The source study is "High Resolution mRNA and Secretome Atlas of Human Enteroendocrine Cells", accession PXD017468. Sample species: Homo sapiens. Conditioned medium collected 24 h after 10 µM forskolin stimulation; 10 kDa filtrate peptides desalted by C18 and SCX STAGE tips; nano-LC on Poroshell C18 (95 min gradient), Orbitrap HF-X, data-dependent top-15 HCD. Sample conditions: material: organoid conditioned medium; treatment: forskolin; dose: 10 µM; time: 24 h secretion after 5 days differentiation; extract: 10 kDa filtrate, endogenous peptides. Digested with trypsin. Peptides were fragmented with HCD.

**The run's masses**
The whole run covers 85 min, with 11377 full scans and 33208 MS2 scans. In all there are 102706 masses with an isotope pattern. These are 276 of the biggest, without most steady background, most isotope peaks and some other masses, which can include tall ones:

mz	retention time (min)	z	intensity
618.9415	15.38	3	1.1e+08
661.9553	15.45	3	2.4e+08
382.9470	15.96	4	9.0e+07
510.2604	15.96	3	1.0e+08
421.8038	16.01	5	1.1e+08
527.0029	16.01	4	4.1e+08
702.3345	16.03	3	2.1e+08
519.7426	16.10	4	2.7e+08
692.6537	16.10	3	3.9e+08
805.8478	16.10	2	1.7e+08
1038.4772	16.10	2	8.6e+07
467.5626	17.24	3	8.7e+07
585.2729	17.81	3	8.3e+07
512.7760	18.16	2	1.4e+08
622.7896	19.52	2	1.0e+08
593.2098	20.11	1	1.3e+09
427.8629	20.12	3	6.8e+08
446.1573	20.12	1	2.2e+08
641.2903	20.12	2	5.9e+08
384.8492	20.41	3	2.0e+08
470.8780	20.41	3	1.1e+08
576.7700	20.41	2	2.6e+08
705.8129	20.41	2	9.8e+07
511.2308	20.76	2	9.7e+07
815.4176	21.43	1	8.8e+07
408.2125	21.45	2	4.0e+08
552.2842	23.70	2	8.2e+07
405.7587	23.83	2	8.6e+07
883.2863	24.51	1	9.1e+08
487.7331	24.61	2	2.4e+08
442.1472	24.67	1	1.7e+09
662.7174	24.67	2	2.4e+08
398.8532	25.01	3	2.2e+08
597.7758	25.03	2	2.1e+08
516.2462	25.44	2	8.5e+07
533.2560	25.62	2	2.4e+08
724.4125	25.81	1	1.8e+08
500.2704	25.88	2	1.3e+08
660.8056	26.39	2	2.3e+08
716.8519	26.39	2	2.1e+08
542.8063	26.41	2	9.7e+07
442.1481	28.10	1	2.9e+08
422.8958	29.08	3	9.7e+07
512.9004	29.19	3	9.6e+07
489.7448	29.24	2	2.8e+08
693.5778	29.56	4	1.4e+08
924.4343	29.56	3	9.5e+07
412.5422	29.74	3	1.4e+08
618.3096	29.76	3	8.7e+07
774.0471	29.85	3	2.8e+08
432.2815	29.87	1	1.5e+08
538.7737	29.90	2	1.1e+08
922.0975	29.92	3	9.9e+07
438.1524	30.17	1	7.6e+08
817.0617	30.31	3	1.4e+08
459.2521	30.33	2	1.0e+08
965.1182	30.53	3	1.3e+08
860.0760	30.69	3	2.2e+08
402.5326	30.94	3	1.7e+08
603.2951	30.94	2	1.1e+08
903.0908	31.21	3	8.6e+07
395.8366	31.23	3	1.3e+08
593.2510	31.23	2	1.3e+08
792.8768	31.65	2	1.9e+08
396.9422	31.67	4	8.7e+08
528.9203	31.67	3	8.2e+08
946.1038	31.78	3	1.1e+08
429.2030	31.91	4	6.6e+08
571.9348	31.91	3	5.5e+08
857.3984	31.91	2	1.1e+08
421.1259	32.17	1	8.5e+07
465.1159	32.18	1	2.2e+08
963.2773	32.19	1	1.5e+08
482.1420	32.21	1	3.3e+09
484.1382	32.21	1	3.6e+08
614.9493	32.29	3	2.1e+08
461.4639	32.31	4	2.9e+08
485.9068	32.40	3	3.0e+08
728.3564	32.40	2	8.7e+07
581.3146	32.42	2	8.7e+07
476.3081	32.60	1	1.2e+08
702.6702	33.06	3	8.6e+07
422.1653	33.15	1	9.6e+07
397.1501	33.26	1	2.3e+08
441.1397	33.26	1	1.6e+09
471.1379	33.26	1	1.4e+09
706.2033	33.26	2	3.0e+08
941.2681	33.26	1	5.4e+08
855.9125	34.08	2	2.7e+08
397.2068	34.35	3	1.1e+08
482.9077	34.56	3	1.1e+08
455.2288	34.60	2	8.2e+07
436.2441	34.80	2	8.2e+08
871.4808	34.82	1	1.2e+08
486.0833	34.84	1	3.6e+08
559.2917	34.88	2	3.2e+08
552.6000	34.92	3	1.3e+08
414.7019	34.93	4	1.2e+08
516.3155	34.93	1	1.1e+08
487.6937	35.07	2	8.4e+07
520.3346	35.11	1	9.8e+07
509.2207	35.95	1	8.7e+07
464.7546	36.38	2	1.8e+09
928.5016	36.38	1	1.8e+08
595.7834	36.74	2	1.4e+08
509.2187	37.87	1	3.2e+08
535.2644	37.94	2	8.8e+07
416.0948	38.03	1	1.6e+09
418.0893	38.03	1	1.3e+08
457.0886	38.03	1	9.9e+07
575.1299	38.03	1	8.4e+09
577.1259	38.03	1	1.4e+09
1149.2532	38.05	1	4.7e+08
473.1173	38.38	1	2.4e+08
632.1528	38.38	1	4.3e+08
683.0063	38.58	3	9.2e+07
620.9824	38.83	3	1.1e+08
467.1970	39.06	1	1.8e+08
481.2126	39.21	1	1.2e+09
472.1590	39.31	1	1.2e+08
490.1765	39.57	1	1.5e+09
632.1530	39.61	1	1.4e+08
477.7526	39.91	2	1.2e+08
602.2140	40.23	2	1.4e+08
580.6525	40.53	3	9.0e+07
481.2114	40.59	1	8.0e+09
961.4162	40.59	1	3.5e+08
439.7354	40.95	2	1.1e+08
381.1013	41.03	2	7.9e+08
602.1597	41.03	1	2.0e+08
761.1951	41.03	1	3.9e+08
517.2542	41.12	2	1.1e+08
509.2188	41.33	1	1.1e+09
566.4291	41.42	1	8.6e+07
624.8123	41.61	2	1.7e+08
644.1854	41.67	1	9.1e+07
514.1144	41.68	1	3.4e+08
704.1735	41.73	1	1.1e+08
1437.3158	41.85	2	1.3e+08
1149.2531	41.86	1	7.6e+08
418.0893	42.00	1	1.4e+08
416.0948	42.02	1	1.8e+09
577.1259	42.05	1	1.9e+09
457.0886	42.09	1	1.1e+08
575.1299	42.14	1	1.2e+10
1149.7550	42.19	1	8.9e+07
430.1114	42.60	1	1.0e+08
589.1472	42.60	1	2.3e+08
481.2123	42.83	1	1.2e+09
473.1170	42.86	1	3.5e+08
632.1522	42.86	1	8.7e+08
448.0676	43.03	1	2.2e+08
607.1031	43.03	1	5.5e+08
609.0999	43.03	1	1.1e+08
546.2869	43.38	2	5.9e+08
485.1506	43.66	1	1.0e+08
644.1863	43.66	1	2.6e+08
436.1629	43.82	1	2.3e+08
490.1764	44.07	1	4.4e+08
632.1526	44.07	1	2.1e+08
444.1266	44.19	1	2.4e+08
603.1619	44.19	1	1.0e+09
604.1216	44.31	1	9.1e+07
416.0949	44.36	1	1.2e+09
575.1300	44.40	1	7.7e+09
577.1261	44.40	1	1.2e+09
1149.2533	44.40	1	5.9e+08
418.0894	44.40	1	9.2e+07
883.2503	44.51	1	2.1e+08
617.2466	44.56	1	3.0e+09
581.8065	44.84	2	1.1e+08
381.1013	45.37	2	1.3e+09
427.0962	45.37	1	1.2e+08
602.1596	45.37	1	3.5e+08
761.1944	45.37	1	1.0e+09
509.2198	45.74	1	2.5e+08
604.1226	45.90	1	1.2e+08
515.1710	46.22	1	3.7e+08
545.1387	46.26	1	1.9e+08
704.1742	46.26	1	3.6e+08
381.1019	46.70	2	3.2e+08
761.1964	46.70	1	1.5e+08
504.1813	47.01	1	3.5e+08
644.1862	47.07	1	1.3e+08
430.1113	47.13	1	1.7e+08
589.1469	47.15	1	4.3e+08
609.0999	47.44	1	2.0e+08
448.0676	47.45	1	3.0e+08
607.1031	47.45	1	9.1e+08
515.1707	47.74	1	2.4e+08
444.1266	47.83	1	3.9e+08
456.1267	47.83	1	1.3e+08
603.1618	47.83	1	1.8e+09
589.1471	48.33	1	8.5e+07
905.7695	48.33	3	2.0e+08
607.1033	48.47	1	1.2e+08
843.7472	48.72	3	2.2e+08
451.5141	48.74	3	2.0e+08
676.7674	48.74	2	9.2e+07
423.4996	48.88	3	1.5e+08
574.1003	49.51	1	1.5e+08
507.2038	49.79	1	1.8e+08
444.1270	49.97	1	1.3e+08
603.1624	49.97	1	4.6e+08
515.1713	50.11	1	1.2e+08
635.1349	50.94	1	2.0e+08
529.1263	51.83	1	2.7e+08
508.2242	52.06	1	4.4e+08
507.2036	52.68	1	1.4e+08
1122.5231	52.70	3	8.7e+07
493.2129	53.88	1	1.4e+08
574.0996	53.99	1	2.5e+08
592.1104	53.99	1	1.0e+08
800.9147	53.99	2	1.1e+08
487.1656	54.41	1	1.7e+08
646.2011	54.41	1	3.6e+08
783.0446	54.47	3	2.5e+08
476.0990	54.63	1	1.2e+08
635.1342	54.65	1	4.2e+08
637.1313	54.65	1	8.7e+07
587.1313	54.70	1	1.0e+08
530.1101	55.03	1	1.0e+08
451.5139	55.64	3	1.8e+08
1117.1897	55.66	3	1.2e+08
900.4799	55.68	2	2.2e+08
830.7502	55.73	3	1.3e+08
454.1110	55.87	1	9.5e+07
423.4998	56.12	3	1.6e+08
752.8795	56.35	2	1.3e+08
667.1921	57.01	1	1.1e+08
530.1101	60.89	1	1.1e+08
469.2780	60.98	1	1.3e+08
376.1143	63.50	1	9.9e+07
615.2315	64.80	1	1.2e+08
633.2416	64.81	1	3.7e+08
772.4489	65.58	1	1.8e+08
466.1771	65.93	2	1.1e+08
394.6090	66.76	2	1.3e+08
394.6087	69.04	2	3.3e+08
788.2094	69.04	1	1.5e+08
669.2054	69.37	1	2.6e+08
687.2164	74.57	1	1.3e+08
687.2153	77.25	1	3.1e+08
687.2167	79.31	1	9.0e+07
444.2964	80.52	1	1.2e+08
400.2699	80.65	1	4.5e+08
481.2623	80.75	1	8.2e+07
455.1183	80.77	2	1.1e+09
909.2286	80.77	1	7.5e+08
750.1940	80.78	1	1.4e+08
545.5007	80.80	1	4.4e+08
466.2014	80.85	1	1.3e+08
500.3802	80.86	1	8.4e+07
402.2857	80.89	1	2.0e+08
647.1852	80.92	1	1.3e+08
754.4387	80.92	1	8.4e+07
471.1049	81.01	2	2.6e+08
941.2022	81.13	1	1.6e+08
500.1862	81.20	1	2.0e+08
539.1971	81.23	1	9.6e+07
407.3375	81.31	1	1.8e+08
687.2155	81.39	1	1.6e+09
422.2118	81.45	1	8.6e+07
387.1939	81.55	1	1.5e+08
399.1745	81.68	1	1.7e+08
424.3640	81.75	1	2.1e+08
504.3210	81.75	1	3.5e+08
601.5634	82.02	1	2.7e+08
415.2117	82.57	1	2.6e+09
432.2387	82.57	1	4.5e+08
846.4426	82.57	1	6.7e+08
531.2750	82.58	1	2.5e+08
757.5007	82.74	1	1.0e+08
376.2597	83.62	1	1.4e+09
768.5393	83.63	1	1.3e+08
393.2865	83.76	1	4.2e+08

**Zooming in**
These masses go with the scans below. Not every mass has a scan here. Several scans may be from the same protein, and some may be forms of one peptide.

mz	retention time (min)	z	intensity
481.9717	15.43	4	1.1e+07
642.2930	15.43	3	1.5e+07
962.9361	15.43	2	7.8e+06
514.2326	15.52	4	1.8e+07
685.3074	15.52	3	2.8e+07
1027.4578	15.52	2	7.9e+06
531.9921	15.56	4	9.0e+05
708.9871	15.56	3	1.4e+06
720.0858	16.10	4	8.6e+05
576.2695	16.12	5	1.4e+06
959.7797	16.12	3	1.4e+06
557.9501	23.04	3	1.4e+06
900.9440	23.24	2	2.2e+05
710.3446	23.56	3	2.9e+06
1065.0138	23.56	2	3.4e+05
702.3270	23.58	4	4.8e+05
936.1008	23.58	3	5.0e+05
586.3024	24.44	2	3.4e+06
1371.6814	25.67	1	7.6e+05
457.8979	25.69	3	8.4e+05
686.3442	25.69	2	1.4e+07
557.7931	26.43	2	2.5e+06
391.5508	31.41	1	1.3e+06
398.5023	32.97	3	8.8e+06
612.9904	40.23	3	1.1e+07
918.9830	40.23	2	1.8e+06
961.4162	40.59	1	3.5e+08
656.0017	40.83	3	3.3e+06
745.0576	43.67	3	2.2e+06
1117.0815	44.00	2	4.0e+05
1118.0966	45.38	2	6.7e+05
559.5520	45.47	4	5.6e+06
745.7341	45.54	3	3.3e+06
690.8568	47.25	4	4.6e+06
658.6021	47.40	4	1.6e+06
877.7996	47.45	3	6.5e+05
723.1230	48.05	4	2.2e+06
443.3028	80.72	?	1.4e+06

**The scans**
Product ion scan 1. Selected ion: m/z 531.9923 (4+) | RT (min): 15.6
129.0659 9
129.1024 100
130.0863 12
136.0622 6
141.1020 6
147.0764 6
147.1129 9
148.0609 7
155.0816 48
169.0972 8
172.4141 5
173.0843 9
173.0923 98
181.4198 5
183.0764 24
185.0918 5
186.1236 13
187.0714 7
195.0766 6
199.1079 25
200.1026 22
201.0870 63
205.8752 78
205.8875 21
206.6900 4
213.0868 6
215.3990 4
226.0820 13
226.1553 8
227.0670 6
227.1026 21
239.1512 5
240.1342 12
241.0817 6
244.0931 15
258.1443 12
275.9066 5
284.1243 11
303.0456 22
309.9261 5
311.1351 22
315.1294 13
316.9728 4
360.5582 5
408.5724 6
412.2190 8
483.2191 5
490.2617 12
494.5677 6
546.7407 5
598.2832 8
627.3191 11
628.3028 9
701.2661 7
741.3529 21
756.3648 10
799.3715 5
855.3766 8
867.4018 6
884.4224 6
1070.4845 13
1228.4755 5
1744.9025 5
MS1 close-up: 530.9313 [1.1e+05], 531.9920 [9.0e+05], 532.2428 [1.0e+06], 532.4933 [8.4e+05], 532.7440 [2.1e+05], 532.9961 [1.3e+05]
First choice: AEEAQDPEGKGEQEHSQQK (0.99)
From: Chromogranin-A (CHGA, P10645)
Fragment annotation:
129.10 y1-H2O
130.09 y1-NH3
147.11 y1
173.09 a2
183.08 b2-H2O
201.09 b2
258.14 y2-NH3
284.12 internal-PEG
315.13 internal-AQD
412.22 internal-PEGK
490.26 y4
494.57 y13+++
598.28 internal-PEGKGE
627.32 y5
628.30 y11++
741.35 y13++
756.36 y6
867.40 y7-NH3
884.42 y7
1070.48 y9

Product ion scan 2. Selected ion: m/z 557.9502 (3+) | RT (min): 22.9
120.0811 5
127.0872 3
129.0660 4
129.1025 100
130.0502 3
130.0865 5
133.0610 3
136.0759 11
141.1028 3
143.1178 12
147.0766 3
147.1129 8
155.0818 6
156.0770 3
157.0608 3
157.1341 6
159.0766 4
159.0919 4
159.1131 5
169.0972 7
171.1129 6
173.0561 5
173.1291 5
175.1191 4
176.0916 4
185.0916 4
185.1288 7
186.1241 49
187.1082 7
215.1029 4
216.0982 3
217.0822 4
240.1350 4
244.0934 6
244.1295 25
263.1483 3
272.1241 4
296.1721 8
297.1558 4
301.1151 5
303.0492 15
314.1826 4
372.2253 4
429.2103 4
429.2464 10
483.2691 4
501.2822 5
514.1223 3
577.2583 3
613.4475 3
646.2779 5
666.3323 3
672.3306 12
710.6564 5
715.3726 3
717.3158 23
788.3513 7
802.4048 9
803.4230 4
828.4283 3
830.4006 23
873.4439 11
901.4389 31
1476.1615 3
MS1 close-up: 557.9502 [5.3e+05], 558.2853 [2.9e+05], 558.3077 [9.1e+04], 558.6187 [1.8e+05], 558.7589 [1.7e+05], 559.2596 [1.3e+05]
First choice: GESRSEALAVDGAGKPGA (0.99)
From: Chromogranin-A (CHGA, P10645)
Fragment annotation:
129.07 y2-H2O
147.08 y2
159.08 a2
244.09 internal-DGA
244.13 y3
272.12 internal-VDG
301.12 internal-DGAG
314.18 internal-GAGK
372.23 y4
429.25 y5
646.28 b6
672.33 y8
717.32 b7
802.40 a8
830.40 b8
873.44 a9
901.44 b9

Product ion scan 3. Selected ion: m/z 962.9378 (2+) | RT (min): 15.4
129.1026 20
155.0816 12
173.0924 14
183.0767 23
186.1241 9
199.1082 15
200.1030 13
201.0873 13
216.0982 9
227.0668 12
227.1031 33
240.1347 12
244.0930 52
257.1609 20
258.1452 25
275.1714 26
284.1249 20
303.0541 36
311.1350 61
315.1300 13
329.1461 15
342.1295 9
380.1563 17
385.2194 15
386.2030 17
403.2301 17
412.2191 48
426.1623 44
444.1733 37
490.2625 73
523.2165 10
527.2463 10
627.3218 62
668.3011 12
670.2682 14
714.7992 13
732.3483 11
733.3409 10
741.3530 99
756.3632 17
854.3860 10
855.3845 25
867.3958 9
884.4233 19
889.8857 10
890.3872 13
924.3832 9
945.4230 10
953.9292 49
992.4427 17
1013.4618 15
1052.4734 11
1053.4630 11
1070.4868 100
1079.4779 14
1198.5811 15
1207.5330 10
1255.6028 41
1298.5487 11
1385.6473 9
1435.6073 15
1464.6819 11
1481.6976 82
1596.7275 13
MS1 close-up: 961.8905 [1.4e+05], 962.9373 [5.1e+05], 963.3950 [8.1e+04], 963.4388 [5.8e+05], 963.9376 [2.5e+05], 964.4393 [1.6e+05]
Against scan 1, the neutral mass is about 200.08 Da lighter. Recurring here: that scan's y4, y5, y6, y7, y9 and y13++.
First choice: EAQDPEGKGEQEHSQQK (0.99)
From: Chromogranin-A (CHGA, P10645)
Fragment annotation:
129.10 y1-H2O
173.09 a2
183.08 b2-H2O
186.12 internal-GK
199.11 internal-PE-CO
200.10 internal-AQ
201.09 b2
216.10 internal-SQ
227.10 internal-PE
244.09 internal-QD
257.16 y2-H2O
258.15 y2-NH3
275.17 y2
284.12 internal-PEG
311.14 b3-H2O
315.13 internal-AQD
329.15 b3
342.13 internal-DPE
385.22 y3-H2O
386.20 y3-NH3
403.23 y3
412.22 internal-PEGK
426.16 b4-H2O
444.17 b4
490.26 y4
523.22 b5-H2O
627.32 y5
670.27 b6
732.35 y13-H2O++
741.35 y13++
756.36 y6
854.39 y15-NH3++
855.38 b8
867.40 y7-NH3
884.42 y7
889.89 b16++
890.39 b16++ iso1
953.93 p-H2O++
1013.46 y8
1052.47 y9-H2O
1053.46 y9-NH3
1070.49 y9
1198.58 y10
1255.60 y11
1298.55 b12
1435.61 b13
1464.68 y13-NH3
1481.70 y13
1596.73 y14

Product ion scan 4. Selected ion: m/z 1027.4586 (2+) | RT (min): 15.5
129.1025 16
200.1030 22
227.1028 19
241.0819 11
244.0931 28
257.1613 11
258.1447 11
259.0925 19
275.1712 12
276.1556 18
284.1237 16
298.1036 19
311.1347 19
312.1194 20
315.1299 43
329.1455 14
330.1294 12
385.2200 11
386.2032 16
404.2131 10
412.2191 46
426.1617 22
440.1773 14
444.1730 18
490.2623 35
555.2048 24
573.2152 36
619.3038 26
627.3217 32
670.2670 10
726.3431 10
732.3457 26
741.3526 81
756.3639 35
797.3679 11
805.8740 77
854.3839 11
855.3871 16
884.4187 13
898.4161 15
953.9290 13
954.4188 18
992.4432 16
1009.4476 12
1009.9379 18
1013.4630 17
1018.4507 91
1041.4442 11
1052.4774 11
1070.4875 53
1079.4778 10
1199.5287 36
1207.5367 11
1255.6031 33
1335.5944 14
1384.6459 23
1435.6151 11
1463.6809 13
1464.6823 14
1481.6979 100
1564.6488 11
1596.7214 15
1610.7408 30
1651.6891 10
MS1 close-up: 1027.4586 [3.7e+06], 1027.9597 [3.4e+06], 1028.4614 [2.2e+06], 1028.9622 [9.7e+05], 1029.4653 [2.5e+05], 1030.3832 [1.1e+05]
Compared with scan 1, this peptide measures about 71.04 Da lighter. Shared peaks include scan 1's y4, y5, y6, y7, y9 and y13++.
First choice: EEAQDPEGKGEQEHSQQK (0.99)
From: Chromogranin-A (CHGA, P10645)
Fragment annotation:
129.10 y1-H2O
200.10 internal-AQ
227.10 internal-PE
241.08 b2-H2O
244.09 internal-QD
257.16 y2-H2O
258.14 y2-NH3
259.09 b2
275.17 y2
284.12 internal-PEG
311.13 internal-EAQ-H2O
312.12 b3-H2O
315.13 internal-AQD
329.15 internal-EAQ
330.13 b3
385.22 y3-H2O
386.20 y3-NH3
412.22 internal-PEGK
440.18 b4-H2O
444.17 internal-EAQD
490.26 y4
555.20 b5-H2O
573.22 b5
619.30 y11-H2O++
627.32 y5
670.27 b6
732.35 y13-H2O++
741.35 y13++
756.36 y6
854.38 y15-NH3++
884.42 y7
898.42 y16++
953.93 y17-H2O++
1013.46 y8
1018.45 p-H2O++
1041.44 b10
1052.48 y9-H2O
1070.49 y9
1255.60 y11
1384.65 y12
1463.68 y13-H2O
1464.68 y13-NH3
1481.70 y13
1564.65 b14
1596.72 y14
1651.69 b15

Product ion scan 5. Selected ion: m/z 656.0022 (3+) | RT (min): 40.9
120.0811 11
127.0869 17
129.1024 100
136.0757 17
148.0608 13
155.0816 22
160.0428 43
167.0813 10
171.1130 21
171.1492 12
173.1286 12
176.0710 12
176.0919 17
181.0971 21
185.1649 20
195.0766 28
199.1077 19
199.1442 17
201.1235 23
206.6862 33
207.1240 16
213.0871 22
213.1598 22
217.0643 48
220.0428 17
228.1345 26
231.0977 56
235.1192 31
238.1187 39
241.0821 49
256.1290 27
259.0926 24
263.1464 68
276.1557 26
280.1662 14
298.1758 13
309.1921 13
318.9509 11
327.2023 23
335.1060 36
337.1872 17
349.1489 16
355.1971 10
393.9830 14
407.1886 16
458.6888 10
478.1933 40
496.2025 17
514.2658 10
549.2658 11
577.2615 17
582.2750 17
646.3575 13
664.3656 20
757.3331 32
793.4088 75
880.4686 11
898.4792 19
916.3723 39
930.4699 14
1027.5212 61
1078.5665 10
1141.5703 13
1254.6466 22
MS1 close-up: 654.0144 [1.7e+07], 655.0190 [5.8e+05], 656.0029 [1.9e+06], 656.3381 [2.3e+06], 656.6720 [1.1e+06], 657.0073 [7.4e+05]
First choice: EEEGPTVVLNPHPSLGYK (0.60); alternatively something unlisted (0.40)
From: Chromogranin-A (CHGA, P10645), if the peptide is right
Fragment annotation:
129.10 y1-H2O
136.08 immonium Y
231.10 a2
241.08 b2-H2O
259.09 b2
646.36 y6-H2O
664.37 y6
880.47 y8-H2O
898.48 y8

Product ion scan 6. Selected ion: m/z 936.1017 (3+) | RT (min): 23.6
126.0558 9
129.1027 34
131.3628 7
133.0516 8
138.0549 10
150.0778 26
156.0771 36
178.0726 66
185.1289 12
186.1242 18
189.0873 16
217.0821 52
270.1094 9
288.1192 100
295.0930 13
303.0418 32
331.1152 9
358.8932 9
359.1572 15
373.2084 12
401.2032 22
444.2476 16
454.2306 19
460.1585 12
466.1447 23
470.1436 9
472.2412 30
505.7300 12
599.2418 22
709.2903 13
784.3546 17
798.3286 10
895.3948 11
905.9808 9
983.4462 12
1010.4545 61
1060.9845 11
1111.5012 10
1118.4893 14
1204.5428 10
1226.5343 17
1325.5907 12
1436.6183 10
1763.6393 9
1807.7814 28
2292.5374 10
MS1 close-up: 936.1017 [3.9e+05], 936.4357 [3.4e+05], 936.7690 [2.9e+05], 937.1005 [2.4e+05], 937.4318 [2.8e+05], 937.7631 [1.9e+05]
First choice: SEALAVDGAGKPGAEEAQDPEGKGEQEH (0.90)
From: Chromogranin-A (CHGA, P10645)
Fragment annotation:
156.08 y1
185.13 internal-AL
186.12 internal-GK
189.09 a2
217.08 b2
270.11 b3-H2O
288.12 b3
373.21 a4
401.20 b4
444.25 a5
454.23 b5-H2O
472.24 b5
505.73 y9++
599.24 y5
784.35 y7
895.39 y8-H2O
1010.45 y9
1060.98 y21++
1118.49 y22++
1807.78 y17

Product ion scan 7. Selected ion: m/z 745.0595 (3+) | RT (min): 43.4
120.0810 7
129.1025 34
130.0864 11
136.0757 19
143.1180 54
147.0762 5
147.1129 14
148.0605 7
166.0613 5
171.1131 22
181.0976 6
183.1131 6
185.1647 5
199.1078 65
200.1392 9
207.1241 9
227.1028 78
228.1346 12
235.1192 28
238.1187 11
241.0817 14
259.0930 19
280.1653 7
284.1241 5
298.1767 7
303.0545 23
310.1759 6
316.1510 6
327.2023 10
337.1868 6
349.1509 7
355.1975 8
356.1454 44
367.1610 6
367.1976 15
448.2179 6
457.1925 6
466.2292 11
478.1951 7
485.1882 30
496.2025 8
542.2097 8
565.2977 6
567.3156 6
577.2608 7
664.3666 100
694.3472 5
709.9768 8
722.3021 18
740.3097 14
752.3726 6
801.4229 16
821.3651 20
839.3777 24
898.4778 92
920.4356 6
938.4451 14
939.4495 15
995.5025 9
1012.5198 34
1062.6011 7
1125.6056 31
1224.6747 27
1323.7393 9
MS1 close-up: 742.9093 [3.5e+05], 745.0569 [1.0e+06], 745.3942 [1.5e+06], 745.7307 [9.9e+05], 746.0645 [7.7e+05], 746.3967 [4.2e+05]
First choice: AVPEEEGPTVVLNPHPSLGYK (0.99)
From: Chromogranin-A (CHGA, P10645)
Fragment annotation:
129.10 y1-H2O
130.09 y1-NH3
136.08 immonium Y
143.12 a2
147.08 y2-NH3++
147.11 y1
171.11 b2
181.10 internal-PT-H2O
199.11 internal-PT
200.14 internal-LN-CO
207.12 internal-PH-CO
227.10 internal-PE
228.13 internal-LN
235.12 internal-PH
241.08 internal-EE-H2O
259.09 internal-EE
280.17 internal-PTV-H2O
284.12 internal-EGP
298.18 internal-PTV
310.18 y2
327.20 internal-VLN
355.20 internal-GPTV
356.15 internal-PEE
367.20 y3
485.19 internal-PEEE
542.21 internal-PEEEG
567.32 y5
664.37 y6
801.42 y7
898.48 y8
995.50 y9-NH3
1012.52 y9
1125.61 y10
1224.67 y11
1323.74 y12

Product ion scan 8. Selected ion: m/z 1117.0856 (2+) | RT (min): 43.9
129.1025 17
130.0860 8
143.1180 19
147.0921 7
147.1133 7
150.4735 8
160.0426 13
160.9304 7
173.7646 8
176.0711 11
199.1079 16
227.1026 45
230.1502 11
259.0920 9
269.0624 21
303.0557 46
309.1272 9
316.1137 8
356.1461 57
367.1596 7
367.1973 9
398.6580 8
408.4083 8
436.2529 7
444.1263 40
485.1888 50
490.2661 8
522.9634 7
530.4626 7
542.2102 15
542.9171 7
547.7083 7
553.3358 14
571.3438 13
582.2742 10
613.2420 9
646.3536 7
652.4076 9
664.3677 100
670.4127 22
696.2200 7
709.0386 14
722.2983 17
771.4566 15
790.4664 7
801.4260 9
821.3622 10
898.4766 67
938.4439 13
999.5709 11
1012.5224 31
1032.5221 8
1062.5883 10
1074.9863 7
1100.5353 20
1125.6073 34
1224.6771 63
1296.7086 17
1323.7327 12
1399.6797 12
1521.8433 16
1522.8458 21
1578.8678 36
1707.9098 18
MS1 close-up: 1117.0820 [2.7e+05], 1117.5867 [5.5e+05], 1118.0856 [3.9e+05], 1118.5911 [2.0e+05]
The same neutral mass as scan 7, in a different charge state and at about the same time. Shared peaks include that scan's y3, y6, y7, y8, y9, y10, y11 and y12.
First choice: AVPEEEGPTVVLNPHPSLGYK (0.99)
From: Chromogranin-A (CHGA, P10645)
Fragment annotation:
129.10 y1-H2O
130.09 y1-NH3
143.12 a2
147.11 y1
316.11 internal-EEG
356.15 internal-PEE
367.20 y3
485.19 internal-PEEE
542.21 internal-PEEEG
646.35 y6-H2O
664.37 y6
801.43 y7
898.48 y8
1012.52 y9
1125.61 y10
1224.68 y11
1323.73 y12
1521.84 y14
1522.85 y14 iso1
1578.87 y15
1707.91 y16

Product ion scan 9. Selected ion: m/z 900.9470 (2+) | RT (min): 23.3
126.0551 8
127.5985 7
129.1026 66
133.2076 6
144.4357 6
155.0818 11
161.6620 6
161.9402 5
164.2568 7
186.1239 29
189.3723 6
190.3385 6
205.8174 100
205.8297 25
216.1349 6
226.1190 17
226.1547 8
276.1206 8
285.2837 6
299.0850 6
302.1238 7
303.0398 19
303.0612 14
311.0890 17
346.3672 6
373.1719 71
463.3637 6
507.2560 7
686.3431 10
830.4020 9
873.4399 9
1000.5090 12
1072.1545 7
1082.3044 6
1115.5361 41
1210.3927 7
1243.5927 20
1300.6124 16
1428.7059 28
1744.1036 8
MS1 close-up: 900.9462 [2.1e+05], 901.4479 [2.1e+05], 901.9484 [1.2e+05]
Against scan 2, this peptide measures about 129.05 Da heavier. The peaks in common include that scan's b8. Moved by the same mass: scan 2's y2 to 276.12 (y3 here), y3 to 373.17 (y4 here).
First choice: GESRSEALAVDGAGKPGAE (0.90)
From: Chromogranin-A (CHGA, P10645)
Fragment annotation:
226.12 internal-PGA
276.12 y3
373.17 y4
686.34 y8
830.40 b8
1000.51 b10
1115.54 b11
1243.59 b13
1300.61 b14
1428.71 b15

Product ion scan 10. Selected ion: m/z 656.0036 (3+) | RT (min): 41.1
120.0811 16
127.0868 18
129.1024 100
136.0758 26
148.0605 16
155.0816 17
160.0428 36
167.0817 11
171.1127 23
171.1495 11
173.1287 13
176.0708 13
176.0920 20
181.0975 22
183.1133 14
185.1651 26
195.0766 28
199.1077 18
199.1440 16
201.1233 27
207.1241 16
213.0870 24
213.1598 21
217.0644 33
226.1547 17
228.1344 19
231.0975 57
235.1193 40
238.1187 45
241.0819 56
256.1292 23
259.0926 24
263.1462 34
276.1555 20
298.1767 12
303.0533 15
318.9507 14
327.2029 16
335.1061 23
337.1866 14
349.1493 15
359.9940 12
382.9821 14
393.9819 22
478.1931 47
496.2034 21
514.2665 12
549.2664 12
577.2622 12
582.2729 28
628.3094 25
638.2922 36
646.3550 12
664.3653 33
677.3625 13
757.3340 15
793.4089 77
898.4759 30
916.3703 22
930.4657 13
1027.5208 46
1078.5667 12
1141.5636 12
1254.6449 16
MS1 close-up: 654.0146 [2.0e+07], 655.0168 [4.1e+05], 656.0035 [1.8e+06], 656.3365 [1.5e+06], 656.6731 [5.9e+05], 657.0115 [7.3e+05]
First choice: EEEGPTVVLNPHPSLGYK (0.60); alternatively something unlisted (0.40)
From: Chromogranin-A (CHGA, P10645), if the peptide is right
Fragment annotation:
129.10 y1-H2O
136.08 immonium Y
231.10 a2
241.08 b2-H2O
259.09 b2
646.36 y6-H2O
664.37 y6
898.48 y8

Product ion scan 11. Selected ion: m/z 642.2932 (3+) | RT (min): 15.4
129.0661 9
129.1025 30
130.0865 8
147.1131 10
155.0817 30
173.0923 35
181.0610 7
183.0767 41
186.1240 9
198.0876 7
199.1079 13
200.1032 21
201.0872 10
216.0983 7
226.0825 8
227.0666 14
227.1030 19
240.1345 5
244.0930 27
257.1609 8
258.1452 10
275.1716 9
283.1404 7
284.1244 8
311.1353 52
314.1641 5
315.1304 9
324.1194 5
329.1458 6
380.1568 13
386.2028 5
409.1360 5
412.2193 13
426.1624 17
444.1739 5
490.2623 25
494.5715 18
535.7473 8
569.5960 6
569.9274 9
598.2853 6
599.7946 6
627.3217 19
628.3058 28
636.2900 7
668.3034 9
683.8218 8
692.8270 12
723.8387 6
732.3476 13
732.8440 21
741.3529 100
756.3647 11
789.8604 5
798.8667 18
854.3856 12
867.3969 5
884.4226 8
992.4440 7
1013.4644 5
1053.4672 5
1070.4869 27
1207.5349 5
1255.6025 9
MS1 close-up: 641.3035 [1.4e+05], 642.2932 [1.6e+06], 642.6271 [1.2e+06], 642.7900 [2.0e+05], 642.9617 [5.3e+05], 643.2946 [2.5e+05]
The same neutral mass as scan 3, in a different charge state and at about the same time. The peaks in common include that scan's y4, y5, y6, y7, y8, y9, y11 and y13++.
First choice: EAQDPEGKGEQEHSQQK (0.99)
From: Chromogranin-A (CHGA, P10645)
Fragment annotation:
129.10 y1-H2O
130.09 y1-NH3
147.11 y1
173.09 a2
183.08 b2-H2O
186.12 internal-GK
198.09 internal-SQ-H2O
199.11 internal-PE-CO
200.10 internal-AQ
201.09 b2
216.10 internal-SQ
227.10 internal-PE
244.09 internal-QD
257.16 y2-H2O
258.15 y2-NH3
275.17 y2
284.12 internal-PEG
311.14 b3-H2O
314.16 y5++
315.13 internal-AQD
329.15 b3
386.20 y3-NH3
412.22 internal-PEGK
426.16 b4-H2O
444.17 b4
490.26 y4
535.75 y9++
598.29 internal-PEGKGE
599.79 y10++
627.32 y5
628.31 y11++
636.29 p-H2O+++
683.82 y12-H2O++
692.83 y12++
732.35 y13-H2O++
732.84 y13-NH3++
741.35 y13++
756.36 y6
789.86 y14-H2O++
798.87 y14++
854.39 y15-NH3++
867.40 y7-NH3
884.42 y7
1013.46 y8
1053.47 y9-NH3
1070.49 y9
1255.60 y11

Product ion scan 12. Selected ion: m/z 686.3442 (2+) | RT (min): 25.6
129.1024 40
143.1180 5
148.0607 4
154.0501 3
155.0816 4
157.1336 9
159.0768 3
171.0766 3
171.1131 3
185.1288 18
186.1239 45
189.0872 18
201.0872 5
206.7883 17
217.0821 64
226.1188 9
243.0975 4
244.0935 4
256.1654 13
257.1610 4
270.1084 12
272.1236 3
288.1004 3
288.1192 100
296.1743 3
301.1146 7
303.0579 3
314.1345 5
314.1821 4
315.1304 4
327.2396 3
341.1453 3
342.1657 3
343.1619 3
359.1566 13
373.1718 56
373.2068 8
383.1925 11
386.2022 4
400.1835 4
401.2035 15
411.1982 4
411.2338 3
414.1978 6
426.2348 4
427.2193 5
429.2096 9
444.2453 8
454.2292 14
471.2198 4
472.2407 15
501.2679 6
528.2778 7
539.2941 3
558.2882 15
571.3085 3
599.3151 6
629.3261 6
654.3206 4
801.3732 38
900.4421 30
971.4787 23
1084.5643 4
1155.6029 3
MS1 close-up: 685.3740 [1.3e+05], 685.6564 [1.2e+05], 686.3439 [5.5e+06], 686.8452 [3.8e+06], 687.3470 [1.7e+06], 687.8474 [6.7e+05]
Compared with scan 9, the neutral mass is about 429.21 Da lighter. Recurring here: scan 9's y4. Shifted by that mass: scan 9's b8 to 401.20 (b4 here), b10 to 571.31 (b6 here).
First choice: SEALAVDGAGKPGAE (0.99)
From: Chromogranin-A (CHGA, P10645)
Fragment annotation:
143.12 internal-AV-CO
148.06 y1
155.08 internal-PG
157.13 internal-AL-CO
171.11 internal-AV
185.13 internal-AL
186.12 internal-GK
189.09 a2
201.09 y2-H2O
217.08 b2
226.12 internal-PGA
244.09 internal-DGA
256.17 internal-ALA
257.16 internal-AGK
270.11 b3-H2O
272.12 internal-VDG
288.12 b3
301.11 internal-DGAG
314.18 internal-GAGK
343.16 internal-AVDG
373.17 y4
373.21 a4
383.19 b4-H2O
401.20 b4
444.25 a5
454.23 b5-H2O
472.24 b5
501.27 y5
558.29 y6
571.31 b6
629.33 y7
801.37 y9
900.44 y10
971.48 y11
1084.56 y12
1155.60 y13

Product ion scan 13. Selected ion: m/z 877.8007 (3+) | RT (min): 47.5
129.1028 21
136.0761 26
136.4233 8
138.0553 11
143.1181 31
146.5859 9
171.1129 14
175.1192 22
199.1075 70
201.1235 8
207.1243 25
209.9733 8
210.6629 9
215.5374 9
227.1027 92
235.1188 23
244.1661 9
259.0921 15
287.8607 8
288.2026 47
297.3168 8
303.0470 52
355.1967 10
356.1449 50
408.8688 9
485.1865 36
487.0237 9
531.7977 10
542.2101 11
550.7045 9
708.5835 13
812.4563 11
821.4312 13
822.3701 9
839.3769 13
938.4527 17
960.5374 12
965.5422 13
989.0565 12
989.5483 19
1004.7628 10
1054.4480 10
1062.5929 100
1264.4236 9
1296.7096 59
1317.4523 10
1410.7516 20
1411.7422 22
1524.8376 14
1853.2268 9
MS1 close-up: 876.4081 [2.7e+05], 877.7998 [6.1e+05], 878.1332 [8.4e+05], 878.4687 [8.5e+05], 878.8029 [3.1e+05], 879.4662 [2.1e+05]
Compared with scan 7, this peptide measures about 398.22 Da heavier. Shared peaks include that scan's b2. Shifted by that mass: scan 7's y5 to 965.54 (y8 here), y6 to 1062.59 (y9 here), y8 to 1296.71 (y11 here), y9 to 1410.75 (y12 here).
First choice: AVPEEEGPTVVLNPHPSLGYKEIR (0.90)
From: Chromogranin-A (CHGA, P10645)
Fragment annotation:
136.08 immonium Y
143.12 a2
171.11 b2
175.12 y1
288.20 y2
355.20 internal-GPTV
356.14 internal-PEE
485.19 internal-PEEE
531.80 y9++
542.21 internal-PEEEG
960.54 y17++
965.54 y8
989.06 y18++
1062.59 y9
1296.71 y11
1410.75 y12

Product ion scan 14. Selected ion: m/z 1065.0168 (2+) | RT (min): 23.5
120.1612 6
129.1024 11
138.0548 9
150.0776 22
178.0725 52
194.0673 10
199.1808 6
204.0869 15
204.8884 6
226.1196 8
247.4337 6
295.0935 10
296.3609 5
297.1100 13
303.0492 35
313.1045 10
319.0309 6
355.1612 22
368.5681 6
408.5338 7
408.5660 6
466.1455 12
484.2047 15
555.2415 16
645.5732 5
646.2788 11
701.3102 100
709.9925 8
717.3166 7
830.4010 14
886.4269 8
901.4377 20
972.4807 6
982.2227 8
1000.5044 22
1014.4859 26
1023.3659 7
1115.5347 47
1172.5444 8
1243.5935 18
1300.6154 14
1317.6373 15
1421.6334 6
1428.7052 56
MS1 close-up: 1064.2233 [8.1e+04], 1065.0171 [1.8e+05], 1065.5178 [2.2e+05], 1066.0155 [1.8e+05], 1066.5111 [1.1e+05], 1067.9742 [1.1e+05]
Against scan 9, this peptide measures about 328.14 Da heavier. Shared peaks include that scan's b8, b10, b11, b13, b14 and b15. Shifted by that mass: scan 9's y4 to 701.31 (y7 here), y8 to 1014.49 (y11 here).
First choice: GESRSEALAVDGAGKPGAEEAQ (0.90)
From: Chromogranin-A (CHGA, P10645)
Fragment annotation:
226.12 internal-PGA
355.16 internal-PGAE
484.20 internal-PGAEE
555.24 internal-PGAEEA
646.28 b6
701.31 y7
717.32 b7
830.40 b8
886.43 y9
901.44 b9
1000.50 b10
1014.49 y11
1115.53 b11
1172.54 b12
1243.59 b13
1300.62 b14
1428.71 b15

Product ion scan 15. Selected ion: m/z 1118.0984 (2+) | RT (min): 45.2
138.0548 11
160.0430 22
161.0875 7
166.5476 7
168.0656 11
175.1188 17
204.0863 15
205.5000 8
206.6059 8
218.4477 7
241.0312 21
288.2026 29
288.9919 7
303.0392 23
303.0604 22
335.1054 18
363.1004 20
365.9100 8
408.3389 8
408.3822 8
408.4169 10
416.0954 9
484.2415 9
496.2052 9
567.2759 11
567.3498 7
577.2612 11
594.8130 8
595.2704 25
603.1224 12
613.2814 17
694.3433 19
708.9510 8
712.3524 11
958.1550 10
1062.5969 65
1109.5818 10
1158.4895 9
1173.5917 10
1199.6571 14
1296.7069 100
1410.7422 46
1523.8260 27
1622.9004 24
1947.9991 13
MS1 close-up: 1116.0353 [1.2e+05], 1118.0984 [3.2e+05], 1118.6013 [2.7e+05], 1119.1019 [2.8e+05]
Against scan 13, this peptide measures about 396.20 Da lighter. Recurring here: that scan's y1, y2, y9, y11 and y12.
First choice: EEGPTVVLNPHPSLGYKEIR (0.90)
From: Chromogranin-A (CHGA, P10645)
Fragment annotation:
175.12 y1
288.20 y2
496.21 b5-H2O
595.27 b6-H2O
613.28 b6
694.34 b7-H2O
712.35 b7
1062.60 y9
1109.58 p-NH3++
1173.59 b11
1199.66 y10
1296.71 y11
1410.74 y12
1523.83 y13
1622.90 y14
1948.00 b18

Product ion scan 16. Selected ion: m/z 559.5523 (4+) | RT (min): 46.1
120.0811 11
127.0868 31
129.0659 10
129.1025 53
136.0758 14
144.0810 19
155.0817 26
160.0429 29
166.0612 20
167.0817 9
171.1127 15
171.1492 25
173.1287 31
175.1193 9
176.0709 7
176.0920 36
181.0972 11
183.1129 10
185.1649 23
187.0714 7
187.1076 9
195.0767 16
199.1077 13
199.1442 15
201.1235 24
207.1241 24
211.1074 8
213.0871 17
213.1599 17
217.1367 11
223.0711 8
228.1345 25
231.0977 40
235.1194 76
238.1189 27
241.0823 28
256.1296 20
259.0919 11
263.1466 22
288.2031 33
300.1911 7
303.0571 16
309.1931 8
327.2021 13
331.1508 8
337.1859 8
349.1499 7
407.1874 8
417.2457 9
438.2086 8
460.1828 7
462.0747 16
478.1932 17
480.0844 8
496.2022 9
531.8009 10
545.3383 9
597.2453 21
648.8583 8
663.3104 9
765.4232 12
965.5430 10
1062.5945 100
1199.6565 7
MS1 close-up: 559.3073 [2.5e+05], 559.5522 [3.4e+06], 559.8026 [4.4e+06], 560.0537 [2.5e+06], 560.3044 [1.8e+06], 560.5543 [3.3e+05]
The same neutral mass as scan 15, in a different charge state. Recurring here: scan 15's y1, y2, y9 and y10.
First choice: EEGPTVVLNPHPSLGYKEIR (0.99)
From: Chromogranin-A (CHGA, P10645)
Fragment annotation:
136.08 immonium Y
175.12 y1
231.10 a2
238.12 internal-GPT-H2O
241.08 b2-H2O
256.13 internal-GPT
259.09 b2
288.20 y2
300.19 internal-TVV
327.20 internal-VLN
417.25 y3
496.20 b5-H2O
531.80 y9++
545.34 y4
648.86 y11++
765.42 y6
965.54 y8
1062.59 y9
1199.66 y10

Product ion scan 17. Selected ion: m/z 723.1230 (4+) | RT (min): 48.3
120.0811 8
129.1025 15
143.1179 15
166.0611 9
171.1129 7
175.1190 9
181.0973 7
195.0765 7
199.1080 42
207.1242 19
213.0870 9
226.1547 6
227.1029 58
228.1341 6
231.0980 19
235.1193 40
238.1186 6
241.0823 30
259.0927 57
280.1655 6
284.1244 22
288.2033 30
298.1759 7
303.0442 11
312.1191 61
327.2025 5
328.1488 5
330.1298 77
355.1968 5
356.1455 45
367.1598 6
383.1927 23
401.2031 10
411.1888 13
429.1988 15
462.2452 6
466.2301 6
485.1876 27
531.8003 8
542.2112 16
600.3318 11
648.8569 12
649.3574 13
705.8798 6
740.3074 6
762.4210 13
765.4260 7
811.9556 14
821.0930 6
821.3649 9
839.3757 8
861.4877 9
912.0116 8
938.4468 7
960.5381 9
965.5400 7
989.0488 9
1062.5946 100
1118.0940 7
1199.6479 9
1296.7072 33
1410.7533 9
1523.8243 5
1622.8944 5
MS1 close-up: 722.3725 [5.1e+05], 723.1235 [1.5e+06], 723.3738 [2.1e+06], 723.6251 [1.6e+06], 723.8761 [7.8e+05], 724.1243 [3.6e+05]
Against scan 13, this peptide measures about 258.08 Da heavier. Shared peaks include scan 13's y2, y8, y9, y9++, y11, y12, y17++ and y18++. Shifted by that mass: that scan's b2 to 429.20 (b4 here).
First choice: EEAVPEEEGPTVVLNPHPSLGYKEIR (0.99)
From: Chromogranin-A (CHGA, P10645)
Fragment annotation:
143.12 internal-AV-CO
171.11 internal-AV
175.12 y1
181.10 internal-PT-H2O
199.11 internal-PT
207.12 internal-PH-CO
227.10 internal-PE
228.13 internal-LN
231.10 a2
235.12 internal-PH
241.08 b2-H2O
259.09 b2
280.17 internal-PTV-H2O
284.12 internal-EGP
288.20 y2
298.18 internal-PTV
312.12 b3-H2O
327.20 internal-VLN
330.13 b3
355.20 internal-GPTV
356.15 internal-PEE
401.20 a4
411.19 b4-H2O
429.20 b4
462.25 internal-LNPH
485.19 internal-PEEE
531.80 y9++
542.21 internal-PEEEG
600.33 y10++
648.86 y11++
649.36 y11++ iso1
705.88 y12++
762.42 y13++
765.43 y6
811.96 y14++
821.09 y22+++
861.49 y15++
912.01 y16++
960.54 y17++
965.54 y8
989.05 y18++
1062.59 y9
1118.09 y20++
1199.65 y10
1296.71 y11
1410.75 y12
1523.82 y13
1622.89 y14

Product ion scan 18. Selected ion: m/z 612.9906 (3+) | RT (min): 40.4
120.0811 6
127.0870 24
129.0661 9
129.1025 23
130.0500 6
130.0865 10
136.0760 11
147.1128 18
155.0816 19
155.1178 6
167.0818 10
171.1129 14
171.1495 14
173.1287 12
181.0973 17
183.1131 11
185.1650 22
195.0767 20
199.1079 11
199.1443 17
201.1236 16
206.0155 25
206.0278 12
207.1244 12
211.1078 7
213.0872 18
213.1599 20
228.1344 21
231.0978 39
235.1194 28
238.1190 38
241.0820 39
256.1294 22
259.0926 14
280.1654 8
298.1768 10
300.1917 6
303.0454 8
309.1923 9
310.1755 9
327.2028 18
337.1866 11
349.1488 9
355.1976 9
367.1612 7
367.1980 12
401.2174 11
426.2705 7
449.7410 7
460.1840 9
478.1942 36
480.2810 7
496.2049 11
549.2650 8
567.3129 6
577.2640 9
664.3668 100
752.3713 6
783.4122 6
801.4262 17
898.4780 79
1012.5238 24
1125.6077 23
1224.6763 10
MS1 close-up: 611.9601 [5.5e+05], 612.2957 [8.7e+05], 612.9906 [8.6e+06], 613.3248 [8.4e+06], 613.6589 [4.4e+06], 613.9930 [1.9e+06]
Compared with scan 8, the neutral mass is about 396.21 Da lighter. Shared peaks include scan 8's y1, y3, y6, y7, y8, y9, y10 and y11.
First choice: EEGPTVVLNPHPSLGYK (0.99)
From: Chromogranin-A (CHGA, P10645)
Fragment annotation:
127.09 internal-GP-CO
129.10 y1-H2O
130.09 y1-NH3
136.08 immonium Y
147.11 y1
155.08 internal-GP
171.11 internal-LG
171.15 internal-VV-CO
173.13 internal-TV-CO
181.10 internal-PT-H2O
183.11 internal-TV-H2O
185.17 internal-VL-CO
199.11 internal-PT
199.14 internal-VV
201.12 internal-TV
207.12 internal-PH-CO
213.16 internal-VL
228.13 internal-LN
231.10 a2
235.12 internal-PH
238.12 internal-GPT-H2O
241.08 b2-H2O
256.13 internal-GPT
259.09 b2
280.17 internal-PTV-H2O
298.18 internal-PTV
300.19 internal-TVV
310.18 y2
327.20 internal-VLN
355.20 internal-GPTV
367.20 y3
401.22 y7++
426.27 internal-VVLN
449.74 y8++
480.28 y4
496.20 b5-H2O
567.31 y5
664.37 y6
783.41 y7-H2O
801.43 y7
898.48 y8
1012.52 y9
1125.61 y10
1224.68 y11

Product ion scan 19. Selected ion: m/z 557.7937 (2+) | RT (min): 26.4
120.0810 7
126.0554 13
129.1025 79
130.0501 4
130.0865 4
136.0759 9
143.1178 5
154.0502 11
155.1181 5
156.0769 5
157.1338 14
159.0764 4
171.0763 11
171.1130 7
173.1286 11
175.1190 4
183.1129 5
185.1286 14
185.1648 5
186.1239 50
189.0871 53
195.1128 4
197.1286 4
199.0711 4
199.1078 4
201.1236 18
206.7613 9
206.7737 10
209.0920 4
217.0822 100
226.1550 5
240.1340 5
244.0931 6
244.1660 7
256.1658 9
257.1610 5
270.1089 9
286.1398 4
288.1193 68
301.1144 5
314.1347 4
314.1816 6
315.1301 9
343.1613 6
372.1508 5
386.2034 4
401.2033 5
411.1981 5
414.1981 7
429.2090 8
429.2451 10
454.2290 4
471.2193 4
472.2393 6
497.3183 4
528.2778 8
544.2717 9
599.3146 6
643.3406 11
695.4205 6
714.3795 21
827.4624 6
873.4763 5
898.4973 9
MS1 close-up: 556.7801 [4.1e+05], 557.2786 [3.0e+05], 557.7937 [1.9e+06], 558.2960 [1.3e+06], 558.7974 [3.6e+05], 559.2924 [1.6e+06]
Against scan 12, the neutral mass is about 257.10 Da lighter. Shared peaks include that scan's b2, b3, b4 and b5. Moved by the same mass: that scan's y5 to 244.17 (y2 here), y9 to 544.27 (y6 here), y10 to 643.34 (y7 here), y11 to 714.38 (y8 here), y12 to 827.46 (y9 here).
First choice: SEALAVDGAGKP (0.99)
From: Chromogranin-A (CHGA, P10645)
Fragment annotation:
143.12 internal-AV-CO
157.13 internal-AL-CO
171.11 internal-AV
185.13 internal-AL
186.12 internal-GK
189.09 a2
199.07 b2-H2O
217.08 b2
226.16 y2-H2O
244.09 internal-DGA
244.17 y2
256.17 internal-ALA
257.16 internal-AGK
270.11 b3-H2O
286.14 internal-AVD
288.12 b3
301.11 internal-DGAG
314.18 internal-GAGK
343.16 internal-AVDG
401.20 b4
429.25 y5
454.23 b5-H2O
472.24 b5
544.27 y6
643.34 y7
714.38 y8
827.46 y9
898.50 y10

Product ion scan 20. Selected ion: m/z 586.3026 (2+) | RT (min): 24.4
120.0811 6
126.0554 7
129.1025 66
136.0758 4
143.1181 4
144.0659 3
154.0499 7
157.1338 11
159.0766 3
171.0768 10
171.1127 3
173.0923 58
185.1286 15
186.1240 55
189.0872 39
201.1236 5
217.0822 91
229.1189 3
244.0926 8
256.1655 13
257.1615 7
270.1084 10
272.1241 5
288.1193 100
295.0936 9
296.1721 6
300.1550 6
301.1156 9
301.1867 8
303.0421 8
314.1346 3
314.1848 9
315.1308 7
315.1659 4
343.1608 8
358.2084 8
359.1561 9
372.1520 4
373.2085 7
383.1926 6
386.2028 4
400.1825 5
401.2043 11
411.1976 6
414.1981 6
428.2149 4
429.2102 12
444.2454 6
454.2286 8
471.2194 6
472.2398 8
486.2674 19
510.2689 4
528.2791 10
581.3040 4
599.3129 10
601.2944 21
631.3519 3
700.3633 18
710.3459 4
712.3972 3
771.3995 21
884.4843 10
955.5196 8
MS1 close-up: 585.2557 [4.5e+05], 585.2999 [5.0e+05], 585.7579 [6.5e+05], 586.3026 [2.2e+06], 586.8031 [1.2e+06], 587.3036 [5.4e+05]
Relative to scan 19, this peptide measures about 57.02 Da heavier. The peaks in common include scan 19's b2, b3, b4 and b5. Moved by the same mass: that scan's y2 to 301.19 (y3 here), y5 to 486.27 (y6 here), y6 to 601.29 (y7 here), y7 to 700.36 (y8 here), y8 to 771.40 (y9 here).
First choice: SEALAVDGAGKPG (0.99)
From: Chromogranin-A (CHGA, P10645)
Fragment annotation:
143.12 internal-AV-CO
157.13 internal-AL-CO
171.11 internal-AV
173.09 y2
185.13 internal-AL
186.12 internal-GK
189.09 a2
217.08 b2
244.09 internal-DGA
256.17 internal-ALA
257.16 internal-AGK
270.11 b3-H2O
272.12 internal-VDG
288.12 b3
301.12 internal-DGAG
301.19 y3
314.18 internal-GAGK
343.16 internal-AVDG
358.21 y4
373.21 a4
383.19 b4-H2O
386.20 y9++
401.20 b4
444.25 a5
454.23 b5-H2O
472.24 b5
486.27 y6
601.29 y7
700.36 y8
771.40 y9
884.48 y10
955.52 y11

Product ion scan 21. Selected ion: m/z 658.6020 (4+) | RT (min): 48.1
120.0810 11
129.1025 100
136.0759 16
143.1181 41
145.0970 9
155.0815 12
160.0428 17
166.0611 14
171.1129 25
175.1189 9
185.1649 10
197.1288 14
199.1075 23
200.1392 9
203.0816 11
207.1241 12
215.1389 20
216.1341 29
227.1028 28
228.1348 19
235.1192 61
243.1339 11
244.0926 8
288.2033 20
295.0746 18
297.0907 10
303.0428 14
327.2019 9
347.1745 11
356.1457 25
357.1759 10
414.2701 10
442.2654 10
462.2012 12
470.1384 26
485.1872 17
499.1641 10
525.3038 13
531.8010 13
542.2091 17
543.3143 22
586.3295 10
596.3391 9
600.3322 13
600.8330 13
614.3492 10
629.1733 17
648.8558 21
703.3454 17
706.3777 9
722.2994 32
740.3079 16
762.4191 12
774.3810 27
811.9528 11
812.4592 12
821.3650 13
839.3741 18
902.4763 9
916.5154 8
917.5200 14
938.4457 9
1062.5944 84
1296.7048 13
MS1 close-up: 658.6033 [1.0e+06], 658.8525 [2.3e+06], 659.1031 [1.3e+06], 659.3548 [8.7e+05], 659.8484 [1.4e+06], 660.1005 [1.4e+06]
Same neutral mass as scan 13, in a different charge state. Recurring here: that scan's b2, y1, y2, y9, y9++ and y11.
First choice: AVPEEEGPTVVLNPHPSLGYKEIR (0.90)
From: Chromogranin-A (CHGA, P10645)
Fragment annotation:
136.08 immonium Y
143.12 a2
171.11 b2
175.12 y1
288.20 y2
327.20 internal-VLN
356.15 internal-PEE
485.19 internal-PEEE
531.80 y9++
542.21 internal-PEEEG
600.33 y10++
600.83 y10++ iso1
648.86 y11++
762.42 y13++
811.95 y14++
812.46 y14++ iso1
1062.59 y9
1296.70 y11

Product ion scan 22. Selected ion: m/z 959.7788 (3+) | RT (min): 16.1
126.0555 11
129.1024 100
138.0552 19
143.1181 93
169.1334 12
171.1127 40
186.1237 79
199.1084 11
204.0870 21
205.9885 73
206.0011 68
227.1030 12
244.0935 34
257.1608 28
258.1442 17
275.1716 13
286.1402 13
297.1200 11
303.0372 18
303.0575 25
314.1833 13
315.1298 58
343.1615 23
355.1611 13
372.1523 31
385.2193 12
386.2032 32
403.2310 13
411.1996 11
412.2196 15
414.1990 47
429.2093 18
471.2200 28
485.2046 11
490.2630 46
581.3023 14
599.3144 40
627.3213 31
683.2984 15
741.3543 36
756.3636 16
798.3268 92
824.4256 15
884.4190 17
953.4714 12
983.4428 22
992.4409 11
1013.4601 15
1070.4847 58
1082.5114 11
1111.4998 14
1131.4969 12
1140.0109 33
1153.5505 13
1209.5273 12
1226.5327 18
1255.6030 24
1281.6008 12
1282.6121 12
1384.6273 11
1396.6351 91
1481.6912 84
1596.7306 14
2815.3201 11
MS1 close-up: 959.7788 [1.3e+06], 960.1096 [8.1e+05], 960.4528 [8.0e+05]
Relative to scan 1, the neutral mass is about 752.37 Da heavier. Shared peaks include scan 1's y4, y5, y6, y7, y9 and y13++. Moved by the same mass: that scan's b2 to 953.47 (b11 here).
First choice: AVDGAGKPGAEEAQDPEGKGEQEHSQQK (0.99)
From: Chromogranin-A (CHGA, P10645)
Fragment annotation:
129.10 y1-H2O
143.12 a2
171.11 b2
186.12 internal-GK
199.11 internal-PE-CO
227.10 internal-PE
244.09 internal-QD
257.16 y2-H2O
258.14 a3
275.17 y2
286.14 b3
314.18 internal-GAGK
315.13 internal-AQD
343.16 b4
355.16 internal-PGAE
385.22 y3-H2O
386.20 y3-NH3
403.23 y3
412.22 internal-PEGK
414.20 b5
471.22 b6
490.26 y4
581.30 b7-H2O
599.31 b7
627.32 y5
741.35 y13++
756.36 y6
824.43 b10
884.42 y7
953.47 b11
1013.46 y8
1070.48 y9
1082.51 b12
1131.50 y21-NH3++
1140.01 y21++
1153.55 b13
1255.60 y11
1281.60 b14
1282.61 b14 iso1
1396.64 b15
1481.69 y13
1596.73 y14

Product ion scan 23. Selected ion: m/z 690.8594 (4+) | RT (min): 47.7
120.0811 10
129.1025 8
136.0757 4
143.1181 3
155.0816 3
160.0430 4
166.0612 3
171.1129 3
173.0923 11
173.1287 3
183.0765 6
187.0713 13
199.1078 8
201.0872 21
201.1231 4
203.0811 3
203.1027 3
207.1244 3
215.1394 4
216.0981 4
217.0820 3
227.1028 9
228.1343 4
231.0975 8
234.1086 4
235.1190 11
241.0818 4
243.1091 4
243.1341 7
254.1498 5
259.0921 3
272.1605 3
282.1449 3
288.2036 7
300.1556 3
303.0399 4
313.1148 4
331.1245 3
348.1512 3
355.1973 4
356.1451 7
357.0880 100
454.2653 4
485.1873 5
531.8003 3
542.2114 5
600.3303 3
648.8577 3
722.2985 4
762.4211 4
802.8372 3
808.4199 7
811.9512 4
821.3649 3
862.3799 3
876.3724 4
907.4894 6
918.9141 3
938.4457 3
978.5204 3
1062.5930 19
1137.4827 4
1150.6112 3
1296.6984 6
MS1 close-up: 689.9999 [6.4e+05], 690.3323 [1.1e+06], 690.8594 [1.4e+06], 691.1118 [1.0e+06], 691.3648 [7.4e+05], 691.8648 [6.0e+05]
Against scan 13, this peptide measures about 129.03 Da heavier. The peaks in common include scan 13's y2, y9, y9++ and y11.
First choice: EAVPEEEGPTVVLNPHPSLGYKEIR (0.90)
From: Chromogranin-A (CHGA, P10645)
Fragment annotation:
136.08 immonium Y
173.09 a2
183.08 b2-H2O
201.09 b2
272.16 a3
282.14 b3-H2O
288.20 y2
300.16 b3
355.20 internal-GPTV
356.15 internal-PEE
485.19 internal-PEEE
531.80 y9++
542.21 internal-PEEEG
600.33 y10++
648.86 y11++
762.42 y13++
811.95 y14++
1062.59 y9
1296.70 y11

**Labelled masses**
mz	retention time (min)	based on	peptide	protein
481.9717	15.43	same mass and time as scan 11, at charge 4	EAQDPEGKGEQEHSQQK	CHGA
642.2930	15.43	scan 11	EAQDPEGKGEQEHSQQK	CHGA
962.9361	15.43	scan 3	EAQDPEGKGEQEHSQQK	CHGA
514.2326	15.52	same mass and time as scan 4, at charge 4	EEAQDPEGKGEQEHSQQK	CHGA
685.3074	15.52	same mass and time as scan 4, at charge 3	EEAQDPEGKGEQEHSQQK	CHGA
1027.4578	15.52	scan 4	EEAQDPEGKGEQEHSQQK	CHGA
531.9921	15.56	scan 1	AEEAQDPEGKGEQEHSQQK	CHGA
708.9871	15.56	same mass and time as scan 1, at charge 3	AEEAQDPEGKGEQEHSQQK	CHGA
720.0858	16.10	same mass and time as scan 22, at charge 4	AVDGAGKPGAEEAQDPEGKGEQEHSQQK	CHGA
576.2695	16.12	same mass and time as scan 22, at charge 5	AVDGAGKPGAEEAQDPEGKGEQEHSQQK	CHGA
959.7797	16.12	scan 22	AVDGAGKPGAEEAQDPEGKGEQEHSQQK	CHGA
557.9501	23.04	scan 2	GESRSEALAVDGAGKPGA	CHGA
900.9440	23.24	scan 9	GESRSEALAVDGAGKPGAE	CHGA
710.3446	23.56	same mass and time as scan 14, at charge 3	GESRSEALAVDGAGKPGAEEAQ	CHGA
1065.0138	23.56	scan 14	GESRSEALAVDGAGKPGAEEAQ	CHGA
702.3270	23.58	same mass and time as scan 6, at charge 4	SEALAVDGAGKPGAEEAQDPEGKGEQEH	CHGA
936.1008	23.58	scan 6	SEALAVDGAGKPGAEEAQDPEGKGEQEH	CHGA
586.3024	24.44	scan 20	SEALAVDGAGKPG	CHGA
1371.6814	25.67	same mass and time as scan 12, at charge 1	SEALAVDGAGKPGAE	CHGA
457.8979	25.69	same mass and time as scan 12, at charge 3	SEALAVDGAGKPGAE	CHGA
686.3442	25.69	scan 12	SEALAVDGAGKPGAE	CHGA
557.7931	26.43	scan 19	SEALAVDGAGKP	CHGA
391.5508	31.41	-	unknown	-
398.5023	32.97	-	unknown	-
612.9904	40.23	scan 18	EEGPTVVLNPHPSLGYK	CHGA
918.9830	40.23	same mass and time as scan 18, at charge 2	EEGPTVVLNPHPSLGYK	CHGA
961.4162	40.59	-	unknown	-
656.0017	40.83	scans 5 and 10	EEEGPTVVLNPHPSLGYK (uncertain)	CHGA, if the peptide is right
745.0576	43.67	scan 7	AVPEEEGPTVVLNPHPSLGYK	CHGA
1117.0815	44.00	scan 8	AVPEEEGPTVVLNPHPSLGYK	CHGA
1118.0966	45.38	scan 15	EEGPTVVLNPHPSLGYKEIR	CHGA
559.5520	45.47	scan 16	EEGPTVVLNPHPSLGYKEIR	CHGA
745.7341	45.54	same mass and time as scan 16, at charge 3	EEGPTVVLNPHPSLGYKEIR	CHGA
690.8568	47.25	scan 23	EAVPEEEGPTVVLNPHPSLGYKEIR	CHGA
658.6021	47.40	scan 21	AVPEEEGPTVVLNPHPSLGYKEIR	CHGA
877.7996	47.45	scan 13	AVPEEEGPTVVLNPHPSLGYKEIR	CHGA
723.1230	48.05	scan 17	EEAVPEEEGPTVVLNPHPSLGYKEIR	CHGA
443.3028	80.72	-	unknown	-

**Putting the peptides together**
- Scans 1, 2, 3, 4, 6, 7, 8, 9, 11, 12, 13, 14, 15, 16, 17, 18, 19, 20, 21, 22 and 23: 17 peptides of Chromogranin-A (CHGA, P10645). These scans cover residues 241-266 and 268-303 of its 457 residues. Scans 5 and 10 may belong here too.